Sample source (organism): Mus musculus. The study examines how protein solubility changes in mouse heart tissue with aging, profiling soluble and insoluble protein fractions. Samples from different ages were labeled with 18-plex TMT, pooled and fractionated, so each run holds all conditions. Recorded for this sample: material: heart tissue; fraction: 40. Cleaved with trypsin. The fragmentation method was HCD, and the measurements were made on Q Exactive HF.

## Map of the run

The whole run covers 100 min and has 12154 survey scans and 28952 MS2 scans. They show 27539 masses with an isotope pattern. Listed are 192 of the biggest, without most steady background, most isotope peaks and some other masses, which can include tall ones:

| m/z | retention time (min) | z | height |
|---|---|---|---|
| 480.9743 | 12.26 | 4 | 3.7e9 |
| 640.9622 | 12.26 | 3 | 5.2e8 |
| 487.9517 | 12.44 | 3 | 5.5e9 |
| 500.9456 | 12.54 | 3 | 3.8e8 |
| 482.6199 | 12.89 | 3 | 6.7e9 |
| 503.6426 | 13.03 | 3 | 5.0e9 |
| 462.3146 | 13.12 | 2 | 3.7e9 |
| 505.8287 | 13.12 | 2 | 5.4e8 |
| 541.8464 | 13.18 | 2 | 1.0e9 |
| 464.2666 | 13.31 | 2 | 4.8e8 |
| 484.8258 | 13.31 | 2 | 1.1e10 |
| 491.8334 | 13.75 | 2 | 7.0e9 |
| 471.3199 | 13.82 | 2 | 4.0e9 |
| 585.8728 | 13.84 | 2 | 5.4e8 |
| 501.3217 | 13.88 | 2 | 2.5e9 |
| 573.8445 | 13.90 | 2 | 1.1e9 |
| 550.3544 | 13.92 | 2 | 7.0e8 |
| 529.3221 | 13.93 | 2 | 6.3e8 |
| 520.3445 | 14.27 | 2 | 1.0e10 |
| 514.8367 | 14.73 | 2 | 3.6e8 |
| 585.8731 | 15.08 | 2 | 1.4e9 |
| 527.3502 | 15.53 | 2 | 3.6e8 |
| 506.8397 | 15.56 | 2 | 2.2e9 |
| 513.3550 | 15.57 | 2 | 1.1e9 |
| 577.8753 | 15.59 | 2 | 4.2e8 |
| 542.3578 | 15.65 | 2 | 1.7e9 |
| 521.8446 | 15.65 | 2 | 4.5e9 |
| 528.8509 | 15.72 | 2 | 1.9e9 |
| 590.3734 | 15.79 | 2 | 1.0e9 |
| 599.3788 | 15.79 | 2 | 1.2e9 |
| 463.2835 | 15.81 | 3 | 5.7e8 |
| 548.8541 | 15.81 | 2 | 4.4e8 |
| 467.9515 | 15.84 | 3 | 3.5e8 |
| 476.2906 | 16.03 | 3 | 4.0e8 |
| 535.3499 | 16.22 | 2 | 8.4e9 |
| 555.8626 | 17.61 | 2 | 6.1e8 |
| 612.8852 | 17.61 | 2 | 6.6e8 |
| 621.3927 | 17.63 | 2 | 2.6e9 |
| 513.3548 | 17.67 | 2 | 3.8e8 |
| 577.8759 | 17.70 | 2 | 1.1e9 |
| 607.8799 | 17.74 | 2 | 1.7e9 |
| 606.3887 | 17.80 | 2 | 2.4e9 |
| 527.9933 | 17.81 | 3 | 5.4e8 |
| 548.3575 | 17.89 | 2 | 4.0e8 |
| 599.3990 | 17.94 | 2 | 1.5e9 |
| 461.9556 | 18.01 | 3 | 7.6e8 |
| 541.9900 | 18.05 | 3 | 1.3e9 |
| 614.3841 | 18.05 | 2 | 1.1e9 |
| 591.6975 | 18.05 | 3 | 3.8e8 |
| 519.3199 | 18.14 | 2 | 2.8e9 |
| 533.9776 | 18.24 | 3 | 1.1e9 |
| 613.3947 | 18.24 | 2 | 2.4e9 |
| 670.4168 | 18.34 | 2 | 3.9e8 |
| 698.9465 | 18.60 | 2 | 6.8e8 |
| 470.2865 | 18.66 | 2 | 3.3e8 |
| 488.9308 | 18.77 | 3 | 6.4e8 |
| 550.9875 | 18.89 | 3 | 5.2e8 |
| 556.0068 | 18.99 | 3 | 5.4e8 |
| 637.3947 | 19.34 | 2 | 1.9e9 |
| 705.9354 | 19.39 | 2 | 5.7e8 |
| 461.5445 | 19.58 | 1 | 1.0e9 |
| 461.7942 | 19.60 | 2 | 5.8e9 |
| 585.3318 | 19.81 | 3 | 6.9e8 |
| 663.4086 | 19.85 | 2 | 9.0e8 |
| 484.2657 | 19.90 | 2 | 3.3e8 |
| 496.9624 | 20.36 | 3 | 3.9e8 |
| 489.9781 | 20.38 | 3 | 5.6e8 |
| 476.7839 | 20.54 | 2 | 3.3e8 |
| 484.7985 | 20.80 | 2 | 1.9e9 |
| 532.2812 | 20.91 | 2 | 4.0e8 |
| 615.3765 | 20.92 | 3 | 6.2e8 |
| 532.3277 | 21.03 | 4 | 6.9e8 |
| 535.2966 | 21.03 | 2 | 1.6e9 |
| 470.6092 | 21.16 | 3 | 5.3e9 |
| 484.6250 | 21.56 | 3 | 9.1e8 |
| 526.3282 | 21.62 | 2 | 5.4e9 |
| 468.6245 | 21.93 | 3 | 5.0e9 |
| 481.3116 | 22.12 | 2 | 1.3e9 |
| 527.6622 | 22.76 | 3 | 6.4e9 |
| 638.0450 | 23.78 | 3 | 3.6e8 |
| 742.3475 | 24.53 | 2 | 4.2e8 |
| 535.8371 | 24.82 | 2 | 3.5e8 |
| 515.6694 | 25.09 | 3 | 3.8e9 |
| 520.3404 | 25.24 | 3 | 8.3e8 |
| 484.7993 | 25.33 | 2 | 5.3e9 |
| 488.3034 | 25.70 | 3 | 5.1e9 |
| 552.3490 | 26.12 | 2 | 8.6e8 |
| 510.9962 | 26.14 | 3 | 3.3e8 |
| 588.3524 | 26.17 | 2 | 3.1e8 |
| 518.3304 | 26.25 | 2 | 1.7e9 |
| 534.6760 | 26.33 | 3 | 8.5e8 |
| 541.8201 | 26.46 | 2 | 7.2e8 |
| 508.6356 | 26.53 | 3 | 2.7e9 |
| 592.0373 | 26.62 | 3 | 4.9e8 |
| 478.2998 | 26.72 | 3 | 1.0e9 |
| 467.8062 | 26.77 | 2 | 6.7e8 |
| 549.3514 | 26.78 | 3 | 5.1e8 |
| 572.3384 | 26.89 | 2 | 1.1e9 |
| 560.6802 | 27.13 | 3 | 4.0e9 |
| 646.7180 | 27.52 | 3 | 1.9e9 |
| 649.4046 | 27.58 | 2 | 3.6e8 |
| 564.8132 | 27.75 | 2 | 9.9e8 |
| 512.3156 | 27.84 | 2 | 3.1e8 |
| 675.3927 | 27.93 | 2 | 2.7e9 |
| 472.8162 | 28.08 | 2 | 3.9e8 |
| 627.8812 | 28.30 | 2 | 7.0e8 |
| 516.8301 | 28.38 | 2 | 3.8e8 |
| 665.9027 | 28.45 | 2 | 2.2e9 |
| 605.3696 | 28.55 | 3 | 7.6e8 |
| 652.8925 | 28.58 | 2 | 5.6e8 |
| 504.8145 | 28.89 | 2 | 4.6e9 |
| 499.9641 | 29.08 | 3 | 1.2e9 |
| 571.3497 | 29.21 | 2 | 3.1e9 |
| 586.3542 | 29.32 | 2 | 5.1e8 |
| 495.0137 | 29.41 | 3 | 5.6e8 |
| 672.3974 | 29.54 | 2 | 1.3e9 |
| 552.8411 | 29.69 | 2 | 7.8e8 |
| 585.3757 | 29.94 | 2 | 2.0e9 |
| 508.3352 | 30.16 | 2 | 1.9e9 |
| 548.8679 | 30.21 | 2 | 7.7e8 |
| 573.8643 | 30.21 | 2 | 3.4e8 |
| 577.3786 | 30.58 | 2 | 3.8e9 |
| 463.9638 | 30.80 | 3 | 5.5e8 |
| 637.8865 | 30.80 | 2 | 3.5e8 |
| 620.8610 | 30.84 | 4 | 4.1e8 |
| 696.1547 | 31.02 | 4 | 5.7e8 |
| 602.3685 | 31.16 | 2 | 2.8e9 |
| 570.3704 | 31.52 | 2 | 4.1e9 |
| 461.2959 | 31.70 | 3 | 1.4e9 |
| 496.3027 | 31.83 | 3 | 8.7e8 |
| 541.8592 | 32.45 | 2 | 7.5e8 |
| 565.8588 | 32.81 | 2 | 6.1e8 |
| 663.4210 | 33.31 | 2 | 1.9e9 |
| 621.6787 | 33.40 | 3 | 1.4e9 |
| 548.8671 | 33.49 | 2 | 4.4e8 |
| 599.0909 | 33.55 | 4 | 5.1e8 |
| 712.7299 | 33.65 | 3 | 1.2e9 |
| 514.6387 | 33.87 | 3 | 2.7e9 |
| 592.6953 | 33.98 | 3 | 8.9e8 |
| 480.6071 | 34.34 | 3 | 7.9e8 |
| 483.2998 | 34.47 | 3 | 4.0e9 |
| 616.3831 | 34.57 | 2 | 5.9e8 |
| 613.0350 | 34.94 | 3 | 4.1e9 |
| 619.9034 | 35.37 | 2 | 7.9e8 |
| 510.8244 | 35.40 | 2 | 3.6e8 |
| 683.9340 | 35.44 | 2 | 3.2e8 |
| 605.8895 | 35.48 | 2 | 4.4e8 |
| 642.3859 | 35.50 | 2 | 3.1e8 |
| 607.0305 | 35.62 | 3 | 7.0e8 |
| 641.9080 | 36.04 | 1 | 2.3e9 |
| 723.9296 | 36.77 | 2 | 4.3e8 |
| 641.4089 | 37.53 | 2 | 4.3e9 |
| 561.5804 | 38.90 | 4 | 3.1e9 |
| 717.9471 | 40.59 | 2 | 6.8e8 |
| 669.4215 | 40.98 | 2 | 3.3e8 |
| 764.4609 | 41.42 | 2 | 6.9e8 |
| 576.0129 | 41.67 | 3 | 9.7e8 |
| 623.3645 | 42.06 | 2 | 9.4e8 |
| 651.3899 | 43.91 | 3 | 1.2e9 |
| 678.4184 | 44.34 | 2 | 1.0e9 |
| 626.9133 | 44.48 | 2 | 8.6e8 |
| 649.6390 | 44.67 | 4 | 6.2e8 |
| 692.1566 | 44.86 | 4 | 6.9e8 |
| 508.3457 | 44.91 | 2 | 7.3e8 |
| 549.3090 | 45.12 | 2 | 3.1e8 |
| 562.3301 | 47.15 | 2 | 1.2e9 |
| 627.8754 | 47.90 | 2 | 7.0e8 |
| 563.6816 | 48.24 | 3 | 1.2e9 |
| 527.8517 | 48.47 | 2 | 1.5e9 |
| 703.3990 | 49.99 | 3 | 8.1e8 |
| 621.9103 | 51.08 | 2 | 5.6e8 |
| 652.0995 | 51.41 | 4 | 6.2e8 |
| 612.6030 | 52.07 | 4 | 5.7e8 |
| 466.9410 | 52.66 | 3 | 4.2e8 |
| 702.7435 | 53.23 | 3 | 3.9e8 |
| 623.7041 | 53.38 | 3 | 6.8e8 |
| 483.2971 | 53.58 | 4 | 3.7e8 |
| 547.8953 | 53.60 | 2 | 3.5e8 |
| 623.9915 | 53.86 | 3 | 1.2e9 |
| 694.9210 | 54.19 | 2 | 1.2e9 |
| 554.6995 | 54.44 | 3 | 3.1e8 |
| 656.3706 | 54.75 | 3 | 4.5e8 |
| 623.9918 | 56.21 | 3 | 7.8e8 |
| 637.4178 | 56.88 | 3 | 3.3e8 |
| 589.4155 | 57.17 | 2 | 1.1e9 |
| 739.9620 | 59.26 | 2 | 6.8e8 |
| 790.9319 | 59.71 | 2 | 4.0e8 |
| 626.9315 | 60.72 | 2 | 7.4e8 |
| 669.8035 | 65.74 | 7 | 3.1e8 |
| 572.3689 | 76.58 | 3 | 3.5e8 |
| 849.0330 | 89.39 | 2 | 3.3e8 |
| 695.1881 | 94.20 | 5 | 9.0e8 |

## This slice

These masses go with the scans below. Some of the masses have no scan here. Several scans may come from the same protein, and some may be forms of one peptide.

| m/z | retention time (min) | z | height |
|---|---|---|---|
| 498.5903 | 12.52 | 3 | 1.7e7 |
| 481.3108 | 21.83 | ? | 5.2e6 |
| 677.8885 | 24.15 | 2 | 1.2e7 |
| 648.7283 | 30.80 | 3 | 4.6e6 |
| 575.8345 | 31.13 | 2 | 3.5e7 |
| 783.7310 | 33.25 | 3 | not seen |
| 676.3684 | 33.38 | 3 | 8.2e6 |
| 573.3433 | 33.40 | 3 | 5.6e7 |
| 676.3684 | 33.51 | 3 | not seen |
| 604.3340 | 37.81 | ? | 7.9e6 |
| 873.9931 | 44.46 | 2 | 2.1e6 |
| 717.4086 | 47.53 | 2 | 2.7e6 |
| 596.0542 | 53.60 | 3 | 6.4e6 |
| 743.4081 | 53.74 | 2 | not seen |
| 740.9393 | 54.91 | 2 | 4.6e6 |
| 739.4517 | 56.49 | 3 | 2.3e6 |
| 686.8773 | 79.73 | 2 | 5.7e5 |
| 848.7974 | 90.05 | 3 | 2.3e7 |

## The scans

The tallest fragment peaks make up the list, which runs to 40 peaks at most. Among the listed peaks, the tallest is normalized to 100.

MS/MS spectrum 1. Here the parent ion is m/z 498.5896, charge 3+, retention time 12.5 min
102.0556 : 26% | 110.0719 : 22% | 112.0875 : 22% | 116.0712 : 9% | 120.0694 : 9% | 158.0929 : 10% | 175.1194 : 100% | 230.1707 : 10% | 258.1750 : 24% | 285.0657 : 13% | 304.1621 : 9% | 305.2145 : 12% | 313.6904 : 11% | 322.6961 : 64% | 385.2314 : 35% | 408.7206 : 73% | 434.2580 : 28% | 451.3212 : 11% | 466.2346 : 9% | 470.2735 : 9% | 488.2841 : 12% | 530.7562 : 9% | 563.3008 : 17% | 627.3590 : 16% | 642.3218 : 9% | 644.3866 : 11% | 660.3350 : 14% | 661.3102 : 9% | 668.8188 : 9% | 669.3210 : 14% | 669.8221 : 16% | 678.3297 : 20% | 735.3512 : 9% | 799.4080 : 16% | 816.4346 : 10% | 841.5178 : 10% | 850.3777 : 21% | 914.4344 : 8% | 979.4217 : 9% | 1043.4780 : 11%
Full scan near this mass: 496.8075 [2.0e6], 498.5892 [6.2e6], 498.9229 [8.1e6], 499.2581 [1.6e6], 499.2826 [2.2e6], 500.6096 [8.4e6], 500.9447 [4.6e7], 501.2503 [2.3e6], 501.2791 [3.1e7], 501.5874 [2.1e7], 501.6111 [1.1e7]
Peptide call: (+304.21)-EEDGDELARR
Chance of being right: 0.99
Fragment ions: 175.1194 = y1 | 408.7206 = y7²⁺ | 322.6961 = y5²⁺ | 385.2314 = y3-NH3 | 434.2580 = b1 | 102.0556 = imm E | 258.1750 = y4²⁺ | 112.0875 = imm R-NH3 | 850.3777 = b5 | 678.3297 = b3 | 563.3008 = b2 | 799.4080 = y7-NH3 | 627.3590 = y5-NH3 | 305.2145 = whole tag | 644.3866 = y5 | 313.6904 = y5-H2O²⁺ | 1043.4780 = y9-NH3 | 158.0929 = y1-NH3 | 816.4346 = y7 | 530.7562 = y9²⁺ | 466.2346 = y8²⁺ | 470.2735 = int. ELAR | 979.4217 = b6 | 735.3512 = b4 | 914.4344 = y8-NH3

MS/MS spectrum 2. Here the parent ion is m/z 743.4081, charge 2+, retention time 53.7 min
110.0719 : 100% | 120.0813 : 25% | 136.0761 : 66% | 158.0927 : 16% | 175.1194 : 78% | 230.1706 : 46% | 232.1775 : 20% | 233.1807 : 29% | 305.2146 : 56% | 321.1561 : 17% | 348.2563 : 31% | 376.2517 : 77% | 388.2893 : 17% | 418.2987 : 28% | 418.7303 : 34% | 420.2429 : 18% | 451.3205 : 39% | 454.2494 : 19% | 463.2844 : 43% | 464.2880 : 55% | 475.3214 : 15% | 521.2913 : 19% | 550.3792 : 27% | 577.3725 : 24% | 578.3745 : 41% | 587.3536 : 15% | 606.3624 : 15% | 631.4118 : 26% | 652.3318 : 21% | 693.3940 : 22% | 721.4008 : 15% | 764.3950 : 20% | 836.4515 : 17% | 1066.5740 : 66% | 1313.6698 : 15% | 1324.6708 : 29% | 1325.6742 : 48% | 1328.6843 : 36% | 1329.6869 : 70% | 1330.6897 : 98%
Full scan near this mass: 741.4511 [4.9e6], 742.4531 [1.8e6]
Peptide call: (+304.21)-DTMLAAAAVYR
Chance of being right: 0.99
Fragment ions: 175.1194 = y1 | 136.0761 = imm Y | 1066.5740 = y10 | 305.2146 = whole tag | 652.3318 = b3 | 521.2913 = b2 | 420.2429 = b1 | 836.4515 = b5 | 321.1561 = y2-NH3 | 158.0927 = y1-NH3 | 721.4008 = y7

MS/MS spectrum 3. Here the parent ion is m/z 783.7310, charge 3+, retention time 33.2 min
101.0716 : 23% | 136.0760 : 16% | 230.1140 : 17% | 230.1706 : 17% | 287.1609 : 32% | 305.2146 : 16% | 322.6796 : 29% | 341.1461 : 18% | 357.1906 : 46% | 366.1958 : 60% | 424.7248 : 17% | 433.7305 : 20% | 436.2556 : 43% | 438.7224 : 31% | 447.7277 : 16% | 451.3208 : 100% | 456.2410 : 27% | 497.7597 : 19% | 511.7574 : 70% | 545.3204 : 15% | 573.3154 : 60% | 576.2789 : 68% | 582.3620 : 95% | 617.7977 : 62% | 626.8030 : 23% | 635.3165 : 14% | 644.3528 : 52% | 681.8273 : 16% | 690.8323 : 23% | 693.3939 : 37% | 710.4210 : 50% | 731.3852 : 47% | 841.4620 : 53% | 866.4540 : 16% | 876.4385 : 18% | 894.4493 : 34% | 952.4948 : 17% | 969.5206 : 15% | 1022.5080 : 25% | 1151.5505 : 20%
Peptide call: (+304.21)-MHASYQETQQMQMK(+304.21)
Chance of being right: 0.99
Fragment ions: 451.3208 = y1 | 582.3620 = y2 | 511.7574 = b6²⁺ | 576.2789 = b7²⁺ | 617.7977 = b8-H2O²⁺ | 366.1958 = b4²⁺ | 573.3154 = b2 | 841.4620 = y4 | 644.3528 = b3 | 710.4210 = y3 | 731.3852 = b4 | 357.1906 = b4-H2O²⁺ | 436.2556 = b1 | 693.3939 = y3-NH3 | 894.4493 = b5 | 287.1609 = b2²⁺ | 438.7224 = b5-H2O²⁺ | 322.6796 = b3²⁺ | 1022.5080 = b6 | 690.8323 = b9²⁺ | 626.8030 = b8²⁺ | 101.0716 = imm Q | 1151.5505 = b7 | 876.4385 = b5-H2O | 952.4948 = y5-NH3 | 230.1140 = int. TQ | 305.2146 = whole tag | 866.4540 = a5 | 681.8273 = b9-H2O²⁺ | 447.7277 = b5²⁺ | 136.0760 = imm Y | 969.5206 = y5 | 545.3204 = a2

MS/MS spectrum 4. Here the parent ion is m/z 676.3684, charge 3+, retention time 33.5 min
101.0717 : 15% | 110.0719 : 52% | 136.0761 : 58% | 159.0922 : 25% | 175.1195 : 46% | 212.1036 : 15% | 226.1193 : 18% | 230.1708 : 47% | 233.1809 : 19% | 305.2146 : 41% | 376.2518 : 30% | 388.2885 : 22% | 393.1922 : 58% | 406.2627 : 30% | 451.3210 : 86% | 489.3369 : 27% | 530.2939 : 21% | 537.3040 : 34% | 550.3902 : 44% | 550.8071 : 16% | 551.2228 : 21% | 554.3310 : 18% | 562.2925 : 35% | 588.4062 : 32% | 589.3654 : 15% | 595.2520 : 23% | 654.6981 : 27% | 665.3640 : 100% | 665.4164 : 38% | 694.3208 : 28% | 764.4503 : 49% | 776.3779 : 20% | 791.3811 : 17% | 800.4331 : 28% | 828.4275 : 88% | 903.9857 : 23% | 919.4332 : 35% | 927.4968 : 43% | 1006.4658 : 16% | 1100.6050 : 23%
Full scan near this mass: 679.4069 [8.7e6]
Peptide call: (+304.21)-TMQYVPNSHDVK(+304.21)
Chance of being right: 0.99
Fragment ions: 665.3640 = b3 | 828.4275 = b4 | 451.3210 = y1 | 136.0761 = imm Y | 110.0719 = imm H | 550.3902 = y2 | 927.4968 = b5 | 305.2146 = whole tag | 665.4164 = y3 | 537.3040 = b2 | 406.2627 = b1 | 800.4331 = a4 | 1100.6050 = y7 | 551.2228 = int. PNSHD | 550.8071 = y7²⁺ | 101.0717 = imm Q | 212.1036 = int. PN

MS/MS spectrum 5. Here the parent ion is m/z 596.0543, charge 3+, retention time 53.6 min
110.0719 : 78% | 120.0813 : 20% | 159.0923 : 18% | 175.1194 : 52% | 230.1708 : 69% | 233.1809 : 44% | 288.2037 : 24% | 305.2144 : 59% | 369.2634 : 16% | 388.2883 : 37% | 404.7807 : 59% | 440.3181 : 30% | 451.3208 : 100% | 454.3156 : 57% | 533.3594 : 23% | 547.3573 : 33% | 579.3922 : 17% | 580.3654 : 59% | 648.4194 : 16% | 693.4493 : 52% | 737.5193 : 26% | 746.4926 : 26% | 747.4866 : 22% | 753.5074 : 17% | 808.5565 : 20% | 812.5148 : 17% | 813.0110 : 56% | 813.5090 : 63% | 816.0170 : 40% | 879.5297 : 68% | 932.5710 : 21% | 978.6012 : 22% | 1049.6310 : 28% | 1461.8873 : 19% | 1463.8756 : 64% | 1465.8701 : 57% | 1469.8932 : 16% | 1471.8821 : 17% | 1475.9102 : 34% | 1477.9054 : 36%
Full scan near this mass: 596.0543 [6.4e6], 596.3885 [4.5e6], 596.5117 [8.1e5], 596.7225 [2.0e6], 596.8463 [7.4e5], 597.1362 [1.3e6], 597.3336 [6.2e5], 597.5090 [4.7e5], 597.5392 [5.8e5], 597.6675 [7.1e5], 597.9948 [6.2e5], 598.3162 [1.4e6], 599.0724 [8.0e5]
Peptide call: (+304.21)-K(+304.21)AVWLEK(+304.21)
Chance of being right: 0.99
Fragment ions: 451.3208 = y1 | 879.5297 = y4 | 404.7807 = b2²⁺ | 580.3654 = y2 | 305.2144 = whole tag | 454.3156 = b3²⁺ | 693.4493 = y3 | 547.3573 = b4²⁺ | 1049.6310 = y6 | 737.5193 = b1 | 978.6012 = y5 | 808.5565 = b2 | 159.0923 = imm W | 369.2634 = b1²⁺

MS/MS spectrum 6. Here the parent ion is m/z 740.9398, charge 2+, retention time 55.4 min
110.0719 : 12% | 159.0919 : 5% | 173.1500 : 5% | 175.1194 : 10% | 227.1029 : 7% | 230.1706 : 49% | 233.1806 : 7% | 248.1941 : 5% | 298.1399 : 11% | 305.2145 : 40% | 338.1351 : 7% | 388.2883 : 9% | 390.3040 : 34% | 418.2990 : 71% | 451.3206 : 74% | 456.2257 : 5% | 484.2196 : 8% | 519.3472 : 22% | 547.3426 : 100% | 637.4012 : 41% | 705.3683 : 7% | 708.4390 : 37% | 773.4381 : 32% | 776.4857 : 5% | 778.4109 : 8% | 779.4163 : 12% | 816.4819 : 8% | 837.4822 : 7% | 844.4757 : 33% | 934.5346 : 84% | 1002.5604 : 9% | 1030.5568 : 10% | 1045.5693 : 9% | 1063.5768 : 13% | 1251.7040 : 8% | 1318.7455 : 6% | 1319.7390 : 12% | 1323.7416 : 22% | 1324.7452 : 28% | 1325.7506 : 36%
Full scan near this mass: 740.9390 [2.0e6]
Peptide call: (+304.21)-LEPEAWK(+304.21)
Chance of being right: 0.99
Fragment ions: 547.3426 = b2 | 934.5346 = y5 | 451.3206 = y1 | 418.2990 = b1 | 637.4012 = y2 | 305.2145 = whole tag | 708.4390 = y3 | 390.3040 = a1 | 844.4757 = b5 | 773.4381 = b4 | 519.3472 = a2 | 1063.5768 = y6 | 298.1399 = int. PEA | 1030.5568 = b6 | 1045.5693 = y6-H2O | 1002.5604 = a6 | 816.4819 = a5 | 484.2196 = int. PEAW | 227.1029 = int. EP | 837.4822 = y4 | 159.0919 = imm W

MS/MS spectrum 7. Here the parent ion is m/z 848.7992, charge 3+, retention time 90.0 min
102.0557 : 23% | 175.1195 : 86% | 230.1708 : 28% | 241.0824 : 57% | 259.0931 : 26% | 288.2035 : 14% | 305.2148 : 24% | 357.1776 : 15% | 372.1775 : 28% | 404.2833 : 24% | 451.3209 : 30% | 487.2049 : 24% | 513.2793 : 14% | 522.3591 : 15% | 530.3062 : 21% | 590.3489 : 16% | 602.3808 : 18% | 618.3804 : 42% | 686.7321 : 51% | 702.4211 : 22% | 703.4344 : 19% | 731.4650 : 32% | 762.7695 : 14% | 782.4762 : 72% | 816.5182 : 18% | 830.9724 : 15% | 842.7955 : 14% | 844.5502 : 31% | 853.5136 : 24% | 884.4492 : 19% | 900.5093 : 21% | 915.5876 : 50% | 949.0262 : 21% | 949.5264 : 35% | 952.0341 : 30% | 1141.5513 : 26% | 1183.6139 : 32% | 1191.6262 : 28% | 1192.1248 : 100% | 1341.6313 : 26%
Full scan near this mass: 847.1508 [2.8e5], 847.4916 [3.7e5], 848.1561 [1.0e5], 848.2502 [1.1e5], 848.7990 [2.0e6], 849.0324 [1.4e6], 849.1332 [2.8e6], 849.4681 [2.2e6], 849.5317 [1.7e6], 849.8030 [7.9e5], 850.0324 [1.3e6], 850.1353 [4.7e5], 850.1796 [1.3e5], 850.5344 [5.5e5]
Peptide call: (+42.01)-SELDQLRQEAEQLK(+304.21)NQIR
Chance of being right: 0.99
Fragment ions: 175.1195 = y1 | 241.0824 = b2-H2O | 372.1775 = b3 | 1341.6313 = b11 | 1141.5513 = b9 | 259.0931 = b2 | 305.2148 = whole tag | 487.2049 = b4 | 102.0557 = a1 | 702.4211 = y9²⁺ | 900.5093 = y12-NH3²⁺ | 530.3062 = y4 | 884.4492 = b7 | 602.3808 = y7²⁺ | 830.9724 = y11²⁺ | 357.1776 = int. LDQ | 513.2793 = y4-NH3 | 842.7955 = parent-H2O³⁺ | 762.7695 = y16³⁺ | 288.2035 = y2
Probably mixed in: (+304.21)-VVDLLAPYAK(+304.21), charge 2, m/z 849.03; its peaks: 451.3209 = y1 | 522.3591 = y2 | 618.3804 = b3 | 731.4650 = b4 | 782.4762 = y4 | 844.5502 = b5 | 853.5136 = y5 | 915.5876 = b6

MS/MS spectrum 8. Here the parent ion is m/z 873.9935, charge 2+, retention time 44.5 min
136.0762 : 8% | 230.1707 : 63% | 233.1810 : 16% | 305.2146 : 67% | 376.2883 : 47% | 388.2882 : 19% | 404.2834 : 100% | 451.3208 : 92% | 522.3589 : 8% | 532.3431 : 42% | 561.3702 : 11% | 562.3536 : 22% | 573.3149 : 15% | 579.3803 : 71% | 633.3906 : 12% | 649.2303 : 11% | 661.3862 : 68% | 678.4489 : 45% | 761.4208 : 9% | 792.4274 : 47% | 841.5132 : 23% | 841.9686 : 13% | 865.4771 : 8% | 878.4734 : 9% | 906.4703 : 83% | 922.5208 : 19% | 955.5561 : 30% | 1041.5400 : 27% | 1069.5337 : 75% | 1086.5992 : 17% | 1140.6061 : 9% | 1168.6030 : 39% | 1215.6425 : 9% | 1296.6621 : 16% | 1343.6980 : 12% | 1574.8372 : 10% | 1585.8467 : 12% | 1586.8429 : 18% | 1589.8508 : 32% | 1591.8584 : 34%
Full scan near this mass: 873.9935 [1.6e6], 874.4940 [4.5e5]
Peptide call: (+304.21)-VQEMNYVQK(+304.21)
Chance of being right: 0.99
Fragment ions: 404.2834 = b1 | 451.3208 = y1 | 906.4703 = b5 | 1069.5337 = b6 | 579.3803 = y2 | 661.3862 = b3 | 305.2146 = whole tag | 792.4274 = b4 | 376.2883 = a1 | 678.4489 = y3 | 532.3431 = b2 | 1168.6030 = b7 | 955.5561 = y5 | 1041.5400 = a6 | 841.5132 = y4 | 562.3536 = y2-NH3 | 1086.5992 = y6 | 1296.6621 = b8 | 633.3906 = a3 | 1343.6980 = y8 | 561.3702 = y2-H2O | 1140.6061 = a7 | 878.4734 = a5 | 1215.6425 = y7 | 136.0762 = imm Y | 865.4771 = parent-NH3²⁺

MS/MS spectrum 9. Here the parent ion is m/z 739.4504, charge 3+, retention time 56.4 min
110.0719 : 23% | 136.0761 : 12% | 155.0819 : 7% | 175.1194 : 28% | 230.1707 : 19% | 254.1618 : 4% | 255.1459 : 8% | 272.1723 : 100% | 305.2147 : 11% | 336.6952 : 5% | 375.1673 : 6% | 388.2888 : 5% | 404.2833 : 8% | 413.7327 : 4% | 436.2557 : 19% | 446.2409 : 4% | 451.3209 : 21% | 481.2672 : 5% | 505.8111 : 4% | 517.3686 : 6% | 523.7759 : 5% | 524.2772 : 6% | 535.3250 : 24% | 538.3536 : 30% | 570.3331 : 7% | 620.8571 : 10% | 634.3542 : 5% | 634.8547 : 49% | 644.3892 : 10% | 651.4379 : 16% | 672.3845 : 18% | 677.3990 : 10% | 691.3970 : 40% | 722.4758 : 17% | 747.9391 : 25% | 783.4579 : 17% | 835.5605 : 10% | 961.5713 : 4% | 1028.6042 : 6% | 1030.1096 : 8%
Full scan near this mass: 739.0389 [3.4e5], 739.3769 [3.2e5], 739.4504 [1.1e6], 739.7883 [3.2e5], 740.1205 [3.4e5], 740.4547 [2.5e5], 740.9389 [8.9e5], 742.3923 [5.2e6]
Peptide call: (+304.21)-GK(+304.21)SEEEILAISK(+304.21)
Chance of being right: 0.99
Fragment ions: 634.8547 = b6²⁺ | 691.3970 = b7²⁺ | 538.3536 = y2 | 747.9391 = b8²⁺ | 451.3209 = y1 | 783.4579 = b9²⁺ | 722.4758 = y4 | 651.4379 = y3 | 305.2147 = whole tag | 835.5605 = y5 | 570.3331 = b5²⁺ | 505.8111 = b4²⁺

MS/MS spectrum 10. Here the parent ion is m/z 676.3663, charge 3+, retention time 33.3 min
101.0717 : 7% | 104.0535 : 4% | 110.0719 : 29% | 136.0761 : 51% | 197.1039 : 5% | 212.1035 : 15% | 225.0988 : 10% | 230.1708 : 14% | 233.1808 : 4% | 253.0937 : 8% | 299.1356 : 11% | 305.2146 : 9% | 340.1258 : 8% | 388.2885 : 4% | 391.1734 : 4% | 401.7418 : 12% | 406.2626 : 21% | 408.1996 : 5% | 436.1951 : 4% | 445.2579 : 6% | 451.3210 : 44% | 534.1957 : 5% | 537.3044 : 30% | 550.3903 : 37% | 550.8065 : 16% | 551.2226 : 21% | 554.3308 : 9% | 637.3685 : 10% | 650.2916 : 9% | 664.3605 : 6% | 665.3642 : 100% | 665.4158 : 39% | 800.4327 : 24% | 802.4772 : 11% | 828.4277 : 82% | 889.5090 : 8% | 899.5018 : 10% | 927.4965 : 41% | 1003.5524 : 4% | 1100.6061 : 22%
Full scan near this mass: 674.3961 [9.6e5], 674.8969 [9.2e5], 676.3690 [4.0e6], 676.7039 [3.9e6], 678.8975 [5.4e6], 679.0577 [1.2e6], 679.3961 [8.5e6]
The same precursor as scan 4 and at about the same time. The peaks in common include that scan's b3, b4, b5, y1, y2, y3, y7 and y7²⁺.
Peptide call: (+304.21)-TMQYVPNSHDVK(+304.21)
Chance of being right: 0.90
Fragment ions: 665.3642 = b3 | 828.4277 = b4 | 136.0761 = imm Y | 451.3210 = y1 | 927.4965 = b5 | 665.4158 = y3 | 550.3903 = y2 | 537.3044 = b2 | 110.0719 = imm H | 800.4327 = a4 | 1100.6061 = y7 | 406.2626 = b1 | 551.2226 = int. PNSHD | 550.8065 = y7²⁺ | 212.1035 = int. PN | 401.7418 = y4²⁺ | 802.4772 = y4 | 299.1356 = int. PNS | 225.0988 = int. SH | 637.3685 = a3 | 899.5018 = a5 | 305.2146 = whole tag | 650.2916 = int. PNSHDV | 253.0937 = int. HD | 340.1258 = int. SHD | 889.5090 = y5 | 101.0717 = imm Q | 445.2579 = y5²⁺ | 197.1039 = int. SH-CO | 436.1951 = int. PNSH | 1003.5524 = y6 | 104.0535 = imm M

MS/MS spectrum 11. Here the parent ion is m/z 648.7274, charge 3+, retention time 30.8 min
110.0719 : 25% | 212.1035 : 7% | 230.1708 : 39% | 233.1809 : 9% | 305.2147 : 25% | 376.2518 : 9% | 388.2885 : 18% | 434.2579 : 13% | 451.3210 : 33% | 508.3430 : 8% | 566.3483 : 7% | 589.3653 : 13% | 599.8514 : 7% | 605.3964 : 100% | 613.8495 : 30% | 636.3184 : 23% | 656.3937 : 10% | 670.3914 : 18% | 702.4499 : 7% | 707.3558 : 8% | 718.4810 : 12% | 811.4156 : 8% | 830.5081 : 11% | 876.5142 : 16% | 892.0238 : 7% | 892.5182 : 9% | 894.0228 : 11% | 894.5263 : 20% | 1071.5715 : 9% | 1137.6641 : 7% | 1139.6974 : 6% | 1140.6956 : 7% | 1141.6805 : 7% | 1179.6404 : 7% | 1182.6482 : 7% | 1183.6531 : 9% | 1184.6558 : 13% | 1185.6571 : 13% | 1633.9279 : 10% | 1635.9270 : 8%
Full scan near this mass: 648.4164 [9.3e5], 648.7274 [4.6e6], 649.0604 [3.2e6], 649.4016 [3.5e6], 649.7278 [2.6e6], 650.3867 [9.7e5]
Peptide call: (+304.21)-ESDASK(+304.21)IPGK(+304.21)
Chance of being right: 0.99
Fragment ions: 605.3964 = y3 | 451.3210 = y1 | 613.8495 = b6²⁺ | 305.2147 = whole tag | 636.3184 = b3 | 670.3914 = b7²⁺ | 434.2579 = b1 | 718.4810 = y4 | 508.3430 = y2 | 707.3558 = b4

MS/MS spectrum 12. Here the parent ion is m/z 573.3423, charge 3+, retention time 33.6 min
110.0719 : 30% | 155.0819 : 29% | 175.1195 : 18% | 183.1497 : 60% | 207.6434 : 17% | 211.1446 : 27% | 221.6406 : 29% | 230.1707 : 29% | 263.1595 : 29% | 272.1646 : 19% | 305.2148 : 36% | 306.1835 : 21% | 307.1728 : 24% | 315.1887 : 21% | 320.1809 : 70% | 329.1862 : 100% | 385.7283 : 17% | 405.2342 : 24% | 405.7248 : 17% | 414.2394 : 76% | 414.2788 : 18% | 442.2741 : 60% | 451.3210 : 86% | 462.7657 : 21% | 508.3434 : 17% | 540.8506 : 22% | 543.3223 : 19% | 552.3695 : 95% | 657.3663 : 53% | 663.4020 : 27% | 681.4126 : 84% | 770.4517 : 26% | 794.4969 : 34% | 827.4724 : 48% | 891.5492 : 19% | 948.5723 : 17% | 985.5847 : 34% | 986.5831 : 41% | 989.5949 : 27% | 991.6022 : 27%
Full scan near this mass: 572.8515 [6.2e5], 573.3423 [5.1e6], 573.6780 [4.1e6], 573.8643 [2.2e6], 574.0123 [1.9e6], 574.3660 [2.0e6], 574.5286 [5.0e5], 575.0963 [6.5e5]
Peptide call: (+304.21)-HTNLGPLETK(+304.21)
Chance of being right: 0.99
Fragment ions: 329.1862 = b3²⁺ | 552.3695 = y2 | 451.3210 = y1 | 681.4126 = y3 | 414.2394 = b5²⁺ | 320.1809 = b3-H2O²⁺ | 183.1497 = int. PL-CO | 442.2741 = b1 | 657.3663 = b3 | 827.4724 = b5 | 305.2148 = whole tag | 794.4969 = y4 | 110.0719 = imm H | 155.0819 = int. GP | 263.1595 = b2-H2O²⁺ | 221.6406 = b1²⁺ | 211.1446 = int. PL | 663.4020 = y3-H2O | 770.4517 = b4 | 405.2342 = b5-H2O²⁺ | 462.7657 = b6²⁺ | 272.1646 = b2²⁺ | 891.5492 = y5 | 543.3223 = b2 | 414.2788 = a1 | 385.7283 = b4²⁺ | 405.7248 = b5-NH3²⁺ | 948.5723 = y6

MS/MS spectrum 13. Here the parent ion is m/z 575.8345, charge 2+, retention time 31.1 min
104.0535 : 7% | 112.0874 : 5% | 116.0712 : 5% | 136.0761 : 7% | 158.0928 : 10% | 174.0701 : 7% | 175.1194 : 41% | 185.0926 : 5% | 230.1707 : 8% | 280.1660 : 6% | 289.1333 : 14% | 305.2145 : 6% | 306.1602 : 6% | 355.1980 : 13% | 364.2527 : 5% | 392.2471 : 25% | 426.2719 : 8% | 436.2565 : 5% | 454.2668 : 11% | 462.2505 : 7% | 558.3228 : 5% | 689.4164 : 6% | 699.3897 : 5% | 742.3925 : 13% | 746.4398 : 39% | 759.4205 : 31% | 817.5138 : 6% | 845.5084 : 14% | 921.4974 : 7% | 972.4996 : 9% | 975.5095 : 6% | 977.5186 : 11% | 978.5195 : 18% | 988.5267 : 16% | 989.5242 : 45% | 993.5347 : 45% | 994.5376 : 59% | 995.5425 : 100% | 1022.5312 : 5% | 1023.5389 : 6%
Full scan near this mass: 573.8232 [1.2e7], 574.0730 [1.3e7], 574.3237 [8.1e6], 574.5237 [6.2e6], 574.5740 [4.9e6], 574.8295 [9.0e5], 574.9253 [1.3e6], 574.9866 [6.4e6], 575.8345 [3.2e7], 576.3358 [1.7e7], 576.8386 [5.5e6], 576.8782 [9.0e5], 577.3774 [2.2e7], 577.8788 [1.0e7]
Peptide call: (+304.21)-SPSLGVMR
Chance of being right: 0.99
Fragment ions: 175.1194 = y1 | 746.4398 = b5 | 759.4205 = y7 | 392.2471 = b1 | 289.1333 = y2-NH3 | 845.5084 = b6 | 742.3925 = y7-NH3 | 355.1980 = int. PSLG | 454.2668 = int. PSLGV | 158.0928 = y1-NH3 | 462.2505 = y4 | 104.0535 = imm M | 817.5138 = a6 | 305.2145 = whole tag | 306.1602 = y2 | 689.4164 = b4 | 558.3228 = b3-H2O | 364.2527 = a1 | 112.0874 = imm R-NH3

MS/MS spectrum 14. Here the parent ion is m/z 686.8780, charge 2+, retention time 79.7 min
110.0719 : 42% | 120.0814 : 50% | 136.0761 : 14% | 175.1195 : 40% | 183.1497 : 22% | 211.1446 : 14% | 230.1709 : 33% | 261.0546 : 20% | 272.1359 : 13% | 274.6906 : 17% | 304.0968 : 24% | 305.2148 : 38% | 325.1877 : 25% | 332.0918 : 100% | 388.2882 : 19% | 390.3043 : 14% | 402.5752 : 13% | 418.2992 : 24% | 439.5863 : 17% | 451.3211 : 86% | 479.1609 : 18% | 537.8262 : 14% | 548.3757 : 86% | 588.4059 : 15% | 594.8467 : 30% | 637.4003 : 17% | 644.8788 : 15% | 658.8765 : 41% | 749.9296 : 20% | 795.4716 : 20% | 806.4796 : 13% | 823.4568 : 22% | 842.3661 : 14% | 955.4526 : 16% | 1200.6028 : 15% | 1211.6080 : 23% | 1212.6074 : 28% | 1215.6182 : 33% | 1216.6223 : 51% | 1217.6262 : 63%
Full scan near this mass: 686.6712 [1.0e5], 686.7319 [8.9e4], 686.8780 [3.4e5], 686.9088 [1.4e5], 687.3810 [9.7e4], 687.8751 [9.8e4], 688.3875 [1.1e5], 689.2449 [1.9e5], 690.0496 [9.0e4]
Peptide call: (+304.21)-LLGMSFMNR
Chance of being right: 0.99
Fragment ions: 120.0814 = imm F | 175.1195 = y1 | 305.2148 = whole tag | 418.2992 = b1 | 955.4526 = y8 | 588.4059 = b3 | 390.3043 = a1 | 842.3661 = y7 | 272.1359 = y2-NH3 | 806.4796 = b5

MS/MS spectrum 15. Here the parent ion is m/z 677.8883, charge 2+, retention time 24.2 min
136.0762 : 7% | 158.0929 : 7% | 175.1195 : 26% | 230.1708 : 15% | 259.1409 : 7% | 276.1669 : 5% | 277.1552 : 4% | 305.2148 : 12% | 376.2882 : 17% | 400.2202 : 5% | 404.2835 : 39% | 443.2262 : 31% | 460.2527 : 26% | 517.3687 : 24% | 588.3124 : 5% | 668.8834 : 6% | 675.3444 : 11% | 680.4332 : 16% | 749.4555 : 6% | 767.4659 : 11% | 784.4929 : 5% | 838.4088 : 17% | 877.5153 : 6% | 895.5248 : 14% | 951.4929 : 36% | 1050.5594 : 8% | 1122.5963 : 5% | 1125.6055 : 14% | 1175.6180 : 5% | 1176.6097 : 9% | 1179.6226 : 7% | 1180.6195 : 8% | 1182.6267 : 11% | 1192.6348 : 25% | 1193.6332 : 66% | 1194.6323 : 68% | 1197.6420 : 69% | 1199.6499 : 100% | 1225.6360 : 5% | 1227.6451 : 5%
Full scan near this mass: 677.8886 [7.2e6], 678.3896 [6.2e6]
Peptide call: (+304.21)-VIYSQPSTR
Chance of being right: 0.99
Fragment ions: 404.2835 = b1 | 951.4929 = y8 | 443.2262 = y4-NH3 | 175.1195 = y1 | 460.2527 = y4 | 517.3687 = b2 | 838.4088 = y7 | 376.2882 = a1 | 680.4332 = b3 | 895.5248 = b5 | 305.2148 = whole tag | 767.4659 = b4 | 675.3444 = y6 | 158.0929 = y1-NH3 | 259.1409 = y2-NH3 | 136.0762 = imm Y | 877.5153 = b5-H2O | 668.8834 = parent-H2O²⁺ | 749.4555 = b4-H2O | 588.3124 = y5 | 276.1669 = y2 | 277.1552 = int. IY

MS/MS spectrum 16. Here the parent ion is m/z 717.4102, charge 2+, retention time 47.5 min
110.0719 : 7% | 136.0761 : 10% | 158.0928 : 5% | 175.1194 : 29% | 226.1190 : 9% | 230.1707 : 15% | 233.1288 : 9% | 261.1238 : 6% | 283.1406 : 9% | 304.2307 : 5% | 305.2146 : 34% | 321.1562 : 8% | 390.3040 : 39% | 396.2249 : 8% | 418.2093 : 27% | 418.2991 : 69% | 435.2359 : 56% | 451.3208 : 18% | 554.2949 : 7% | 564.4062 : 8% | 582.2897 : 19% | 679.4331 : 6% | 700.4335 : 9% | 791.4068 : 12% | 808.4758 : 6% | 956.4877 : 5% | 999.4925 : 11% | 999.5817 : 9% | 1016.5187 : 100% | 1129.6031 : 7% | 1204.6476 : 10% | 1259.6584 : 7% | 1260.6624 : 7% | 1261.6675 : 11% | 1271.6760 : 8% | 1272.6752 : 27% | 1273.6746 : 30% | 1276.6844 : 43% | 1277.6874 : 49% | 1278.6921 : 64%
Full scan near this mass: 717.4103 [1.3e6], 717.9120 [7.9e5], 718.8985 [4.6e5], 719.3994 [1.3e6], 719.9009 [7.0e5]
Peptide call: (+304.21)-LPQGLGEPYR
Chance of being right: 0.99
Fragment ions: 1016.5187 = y9 | 418.2991 = b1 | 435.2359 = y3 | 390.3040 = a1 | 305.2146 = whole tag | 175.1194 = y1 | 418.2093 = y3-NH3 | 582.2897 = int. PQGLGE | 791.4068 = y7 | 999.4925 = y9-NH3 | 136.0761 = imm Y | 700.4335 = b4 | 999.5817 = b7 | 226.1190 = int. PQ | 283.1406 = int. PQG | 233.1288 = int. PY-CO | 396.2249 = int. PQGL | 321.1562 = y2-NH3 | 261.1238 = int. PY | 158.0928 = y1-NH3

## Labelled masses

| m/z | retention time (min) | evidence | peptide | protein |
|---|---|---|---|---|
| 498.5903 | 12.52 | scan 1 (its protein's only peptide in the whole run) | (+304.21)-EEDGDELARR | Cpox (rests on one peptide) |
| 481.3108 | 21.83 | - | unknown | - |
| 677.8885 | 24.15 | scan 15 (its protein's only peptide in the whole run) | (+304.21)-VIYSQPSTR | F11r (rests on one peptide) |
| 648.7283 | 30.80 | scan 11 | (+304.21)-ESDASK(+304.21)IPGK(+304.21) | Ktn1 |
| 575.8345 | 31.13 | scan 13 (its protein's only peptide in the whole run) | (+304.21)-SPSLGVMR | Fn3k (rests on one peptide) |
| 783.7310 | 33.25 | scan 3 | (+304.21)-MHASYQETQQMQMK(+304.21) | Ktn1 |
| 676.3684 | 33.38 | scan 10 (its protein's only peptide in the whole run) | (+304.21)-TMQYVPNSHDVK(+304.21) | C4bpa (rests on one peptide) |
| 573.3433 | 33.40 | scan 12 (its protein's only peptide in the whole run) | (+304.21)-HTNLGPLETK(+304.21) | C8a (rests on one peptide) |
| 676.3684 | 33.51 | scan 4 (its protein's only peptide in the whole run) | (+304.21)-TMQYVPNSHDVK(+304.21) | C4bpa (rests on one peptide) |
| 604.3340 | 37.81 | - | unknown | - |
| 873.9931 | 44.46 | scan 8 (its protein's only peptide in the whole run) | (+304.21)-VQEMNYVQK(+304.21) | Acsl4 (rests on one peptide) |
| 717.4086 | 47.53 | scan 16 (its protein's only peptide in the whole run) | (+304.21)-LPQGLGEPYR | Tsc22d4 (rests on one peptide) |
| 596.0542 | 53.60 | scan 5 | (+304.21)-K(+304.21)AVWLEK(+304.21) | Map7d1 |
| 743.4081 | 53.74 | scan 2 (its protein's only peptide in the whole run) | (+304.21)-DTMLAAAAVYR | Ndufaf5 (rests on one peptide) |
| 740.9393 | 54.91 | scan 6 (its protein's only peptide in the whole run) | (+304.21)-LEPEAWK(+304.21) | Pitpna (rests on one peptide) |
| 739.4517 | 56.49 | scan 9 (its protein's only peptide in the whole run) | (+304.21)-GK(+304.21)SEEEILAISK(+304.21) | Ces2g (rests on one peptide) |
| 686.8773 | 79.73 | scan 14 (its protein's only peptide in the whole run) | (+304.21)-LLGMSFMNR | Lnpep (rests on one peptide) |
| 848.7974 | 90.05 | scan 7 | (+42.01)-SELDQLRQEAEQLK(+304.21)NQIR | Gnb1 |

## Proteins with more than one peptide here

- Scans 3 and 11: 2 peptides of Kinectin (Ktn1, Q61595). These scans cover residues 132-141 and 397-410 of its 1327 residues.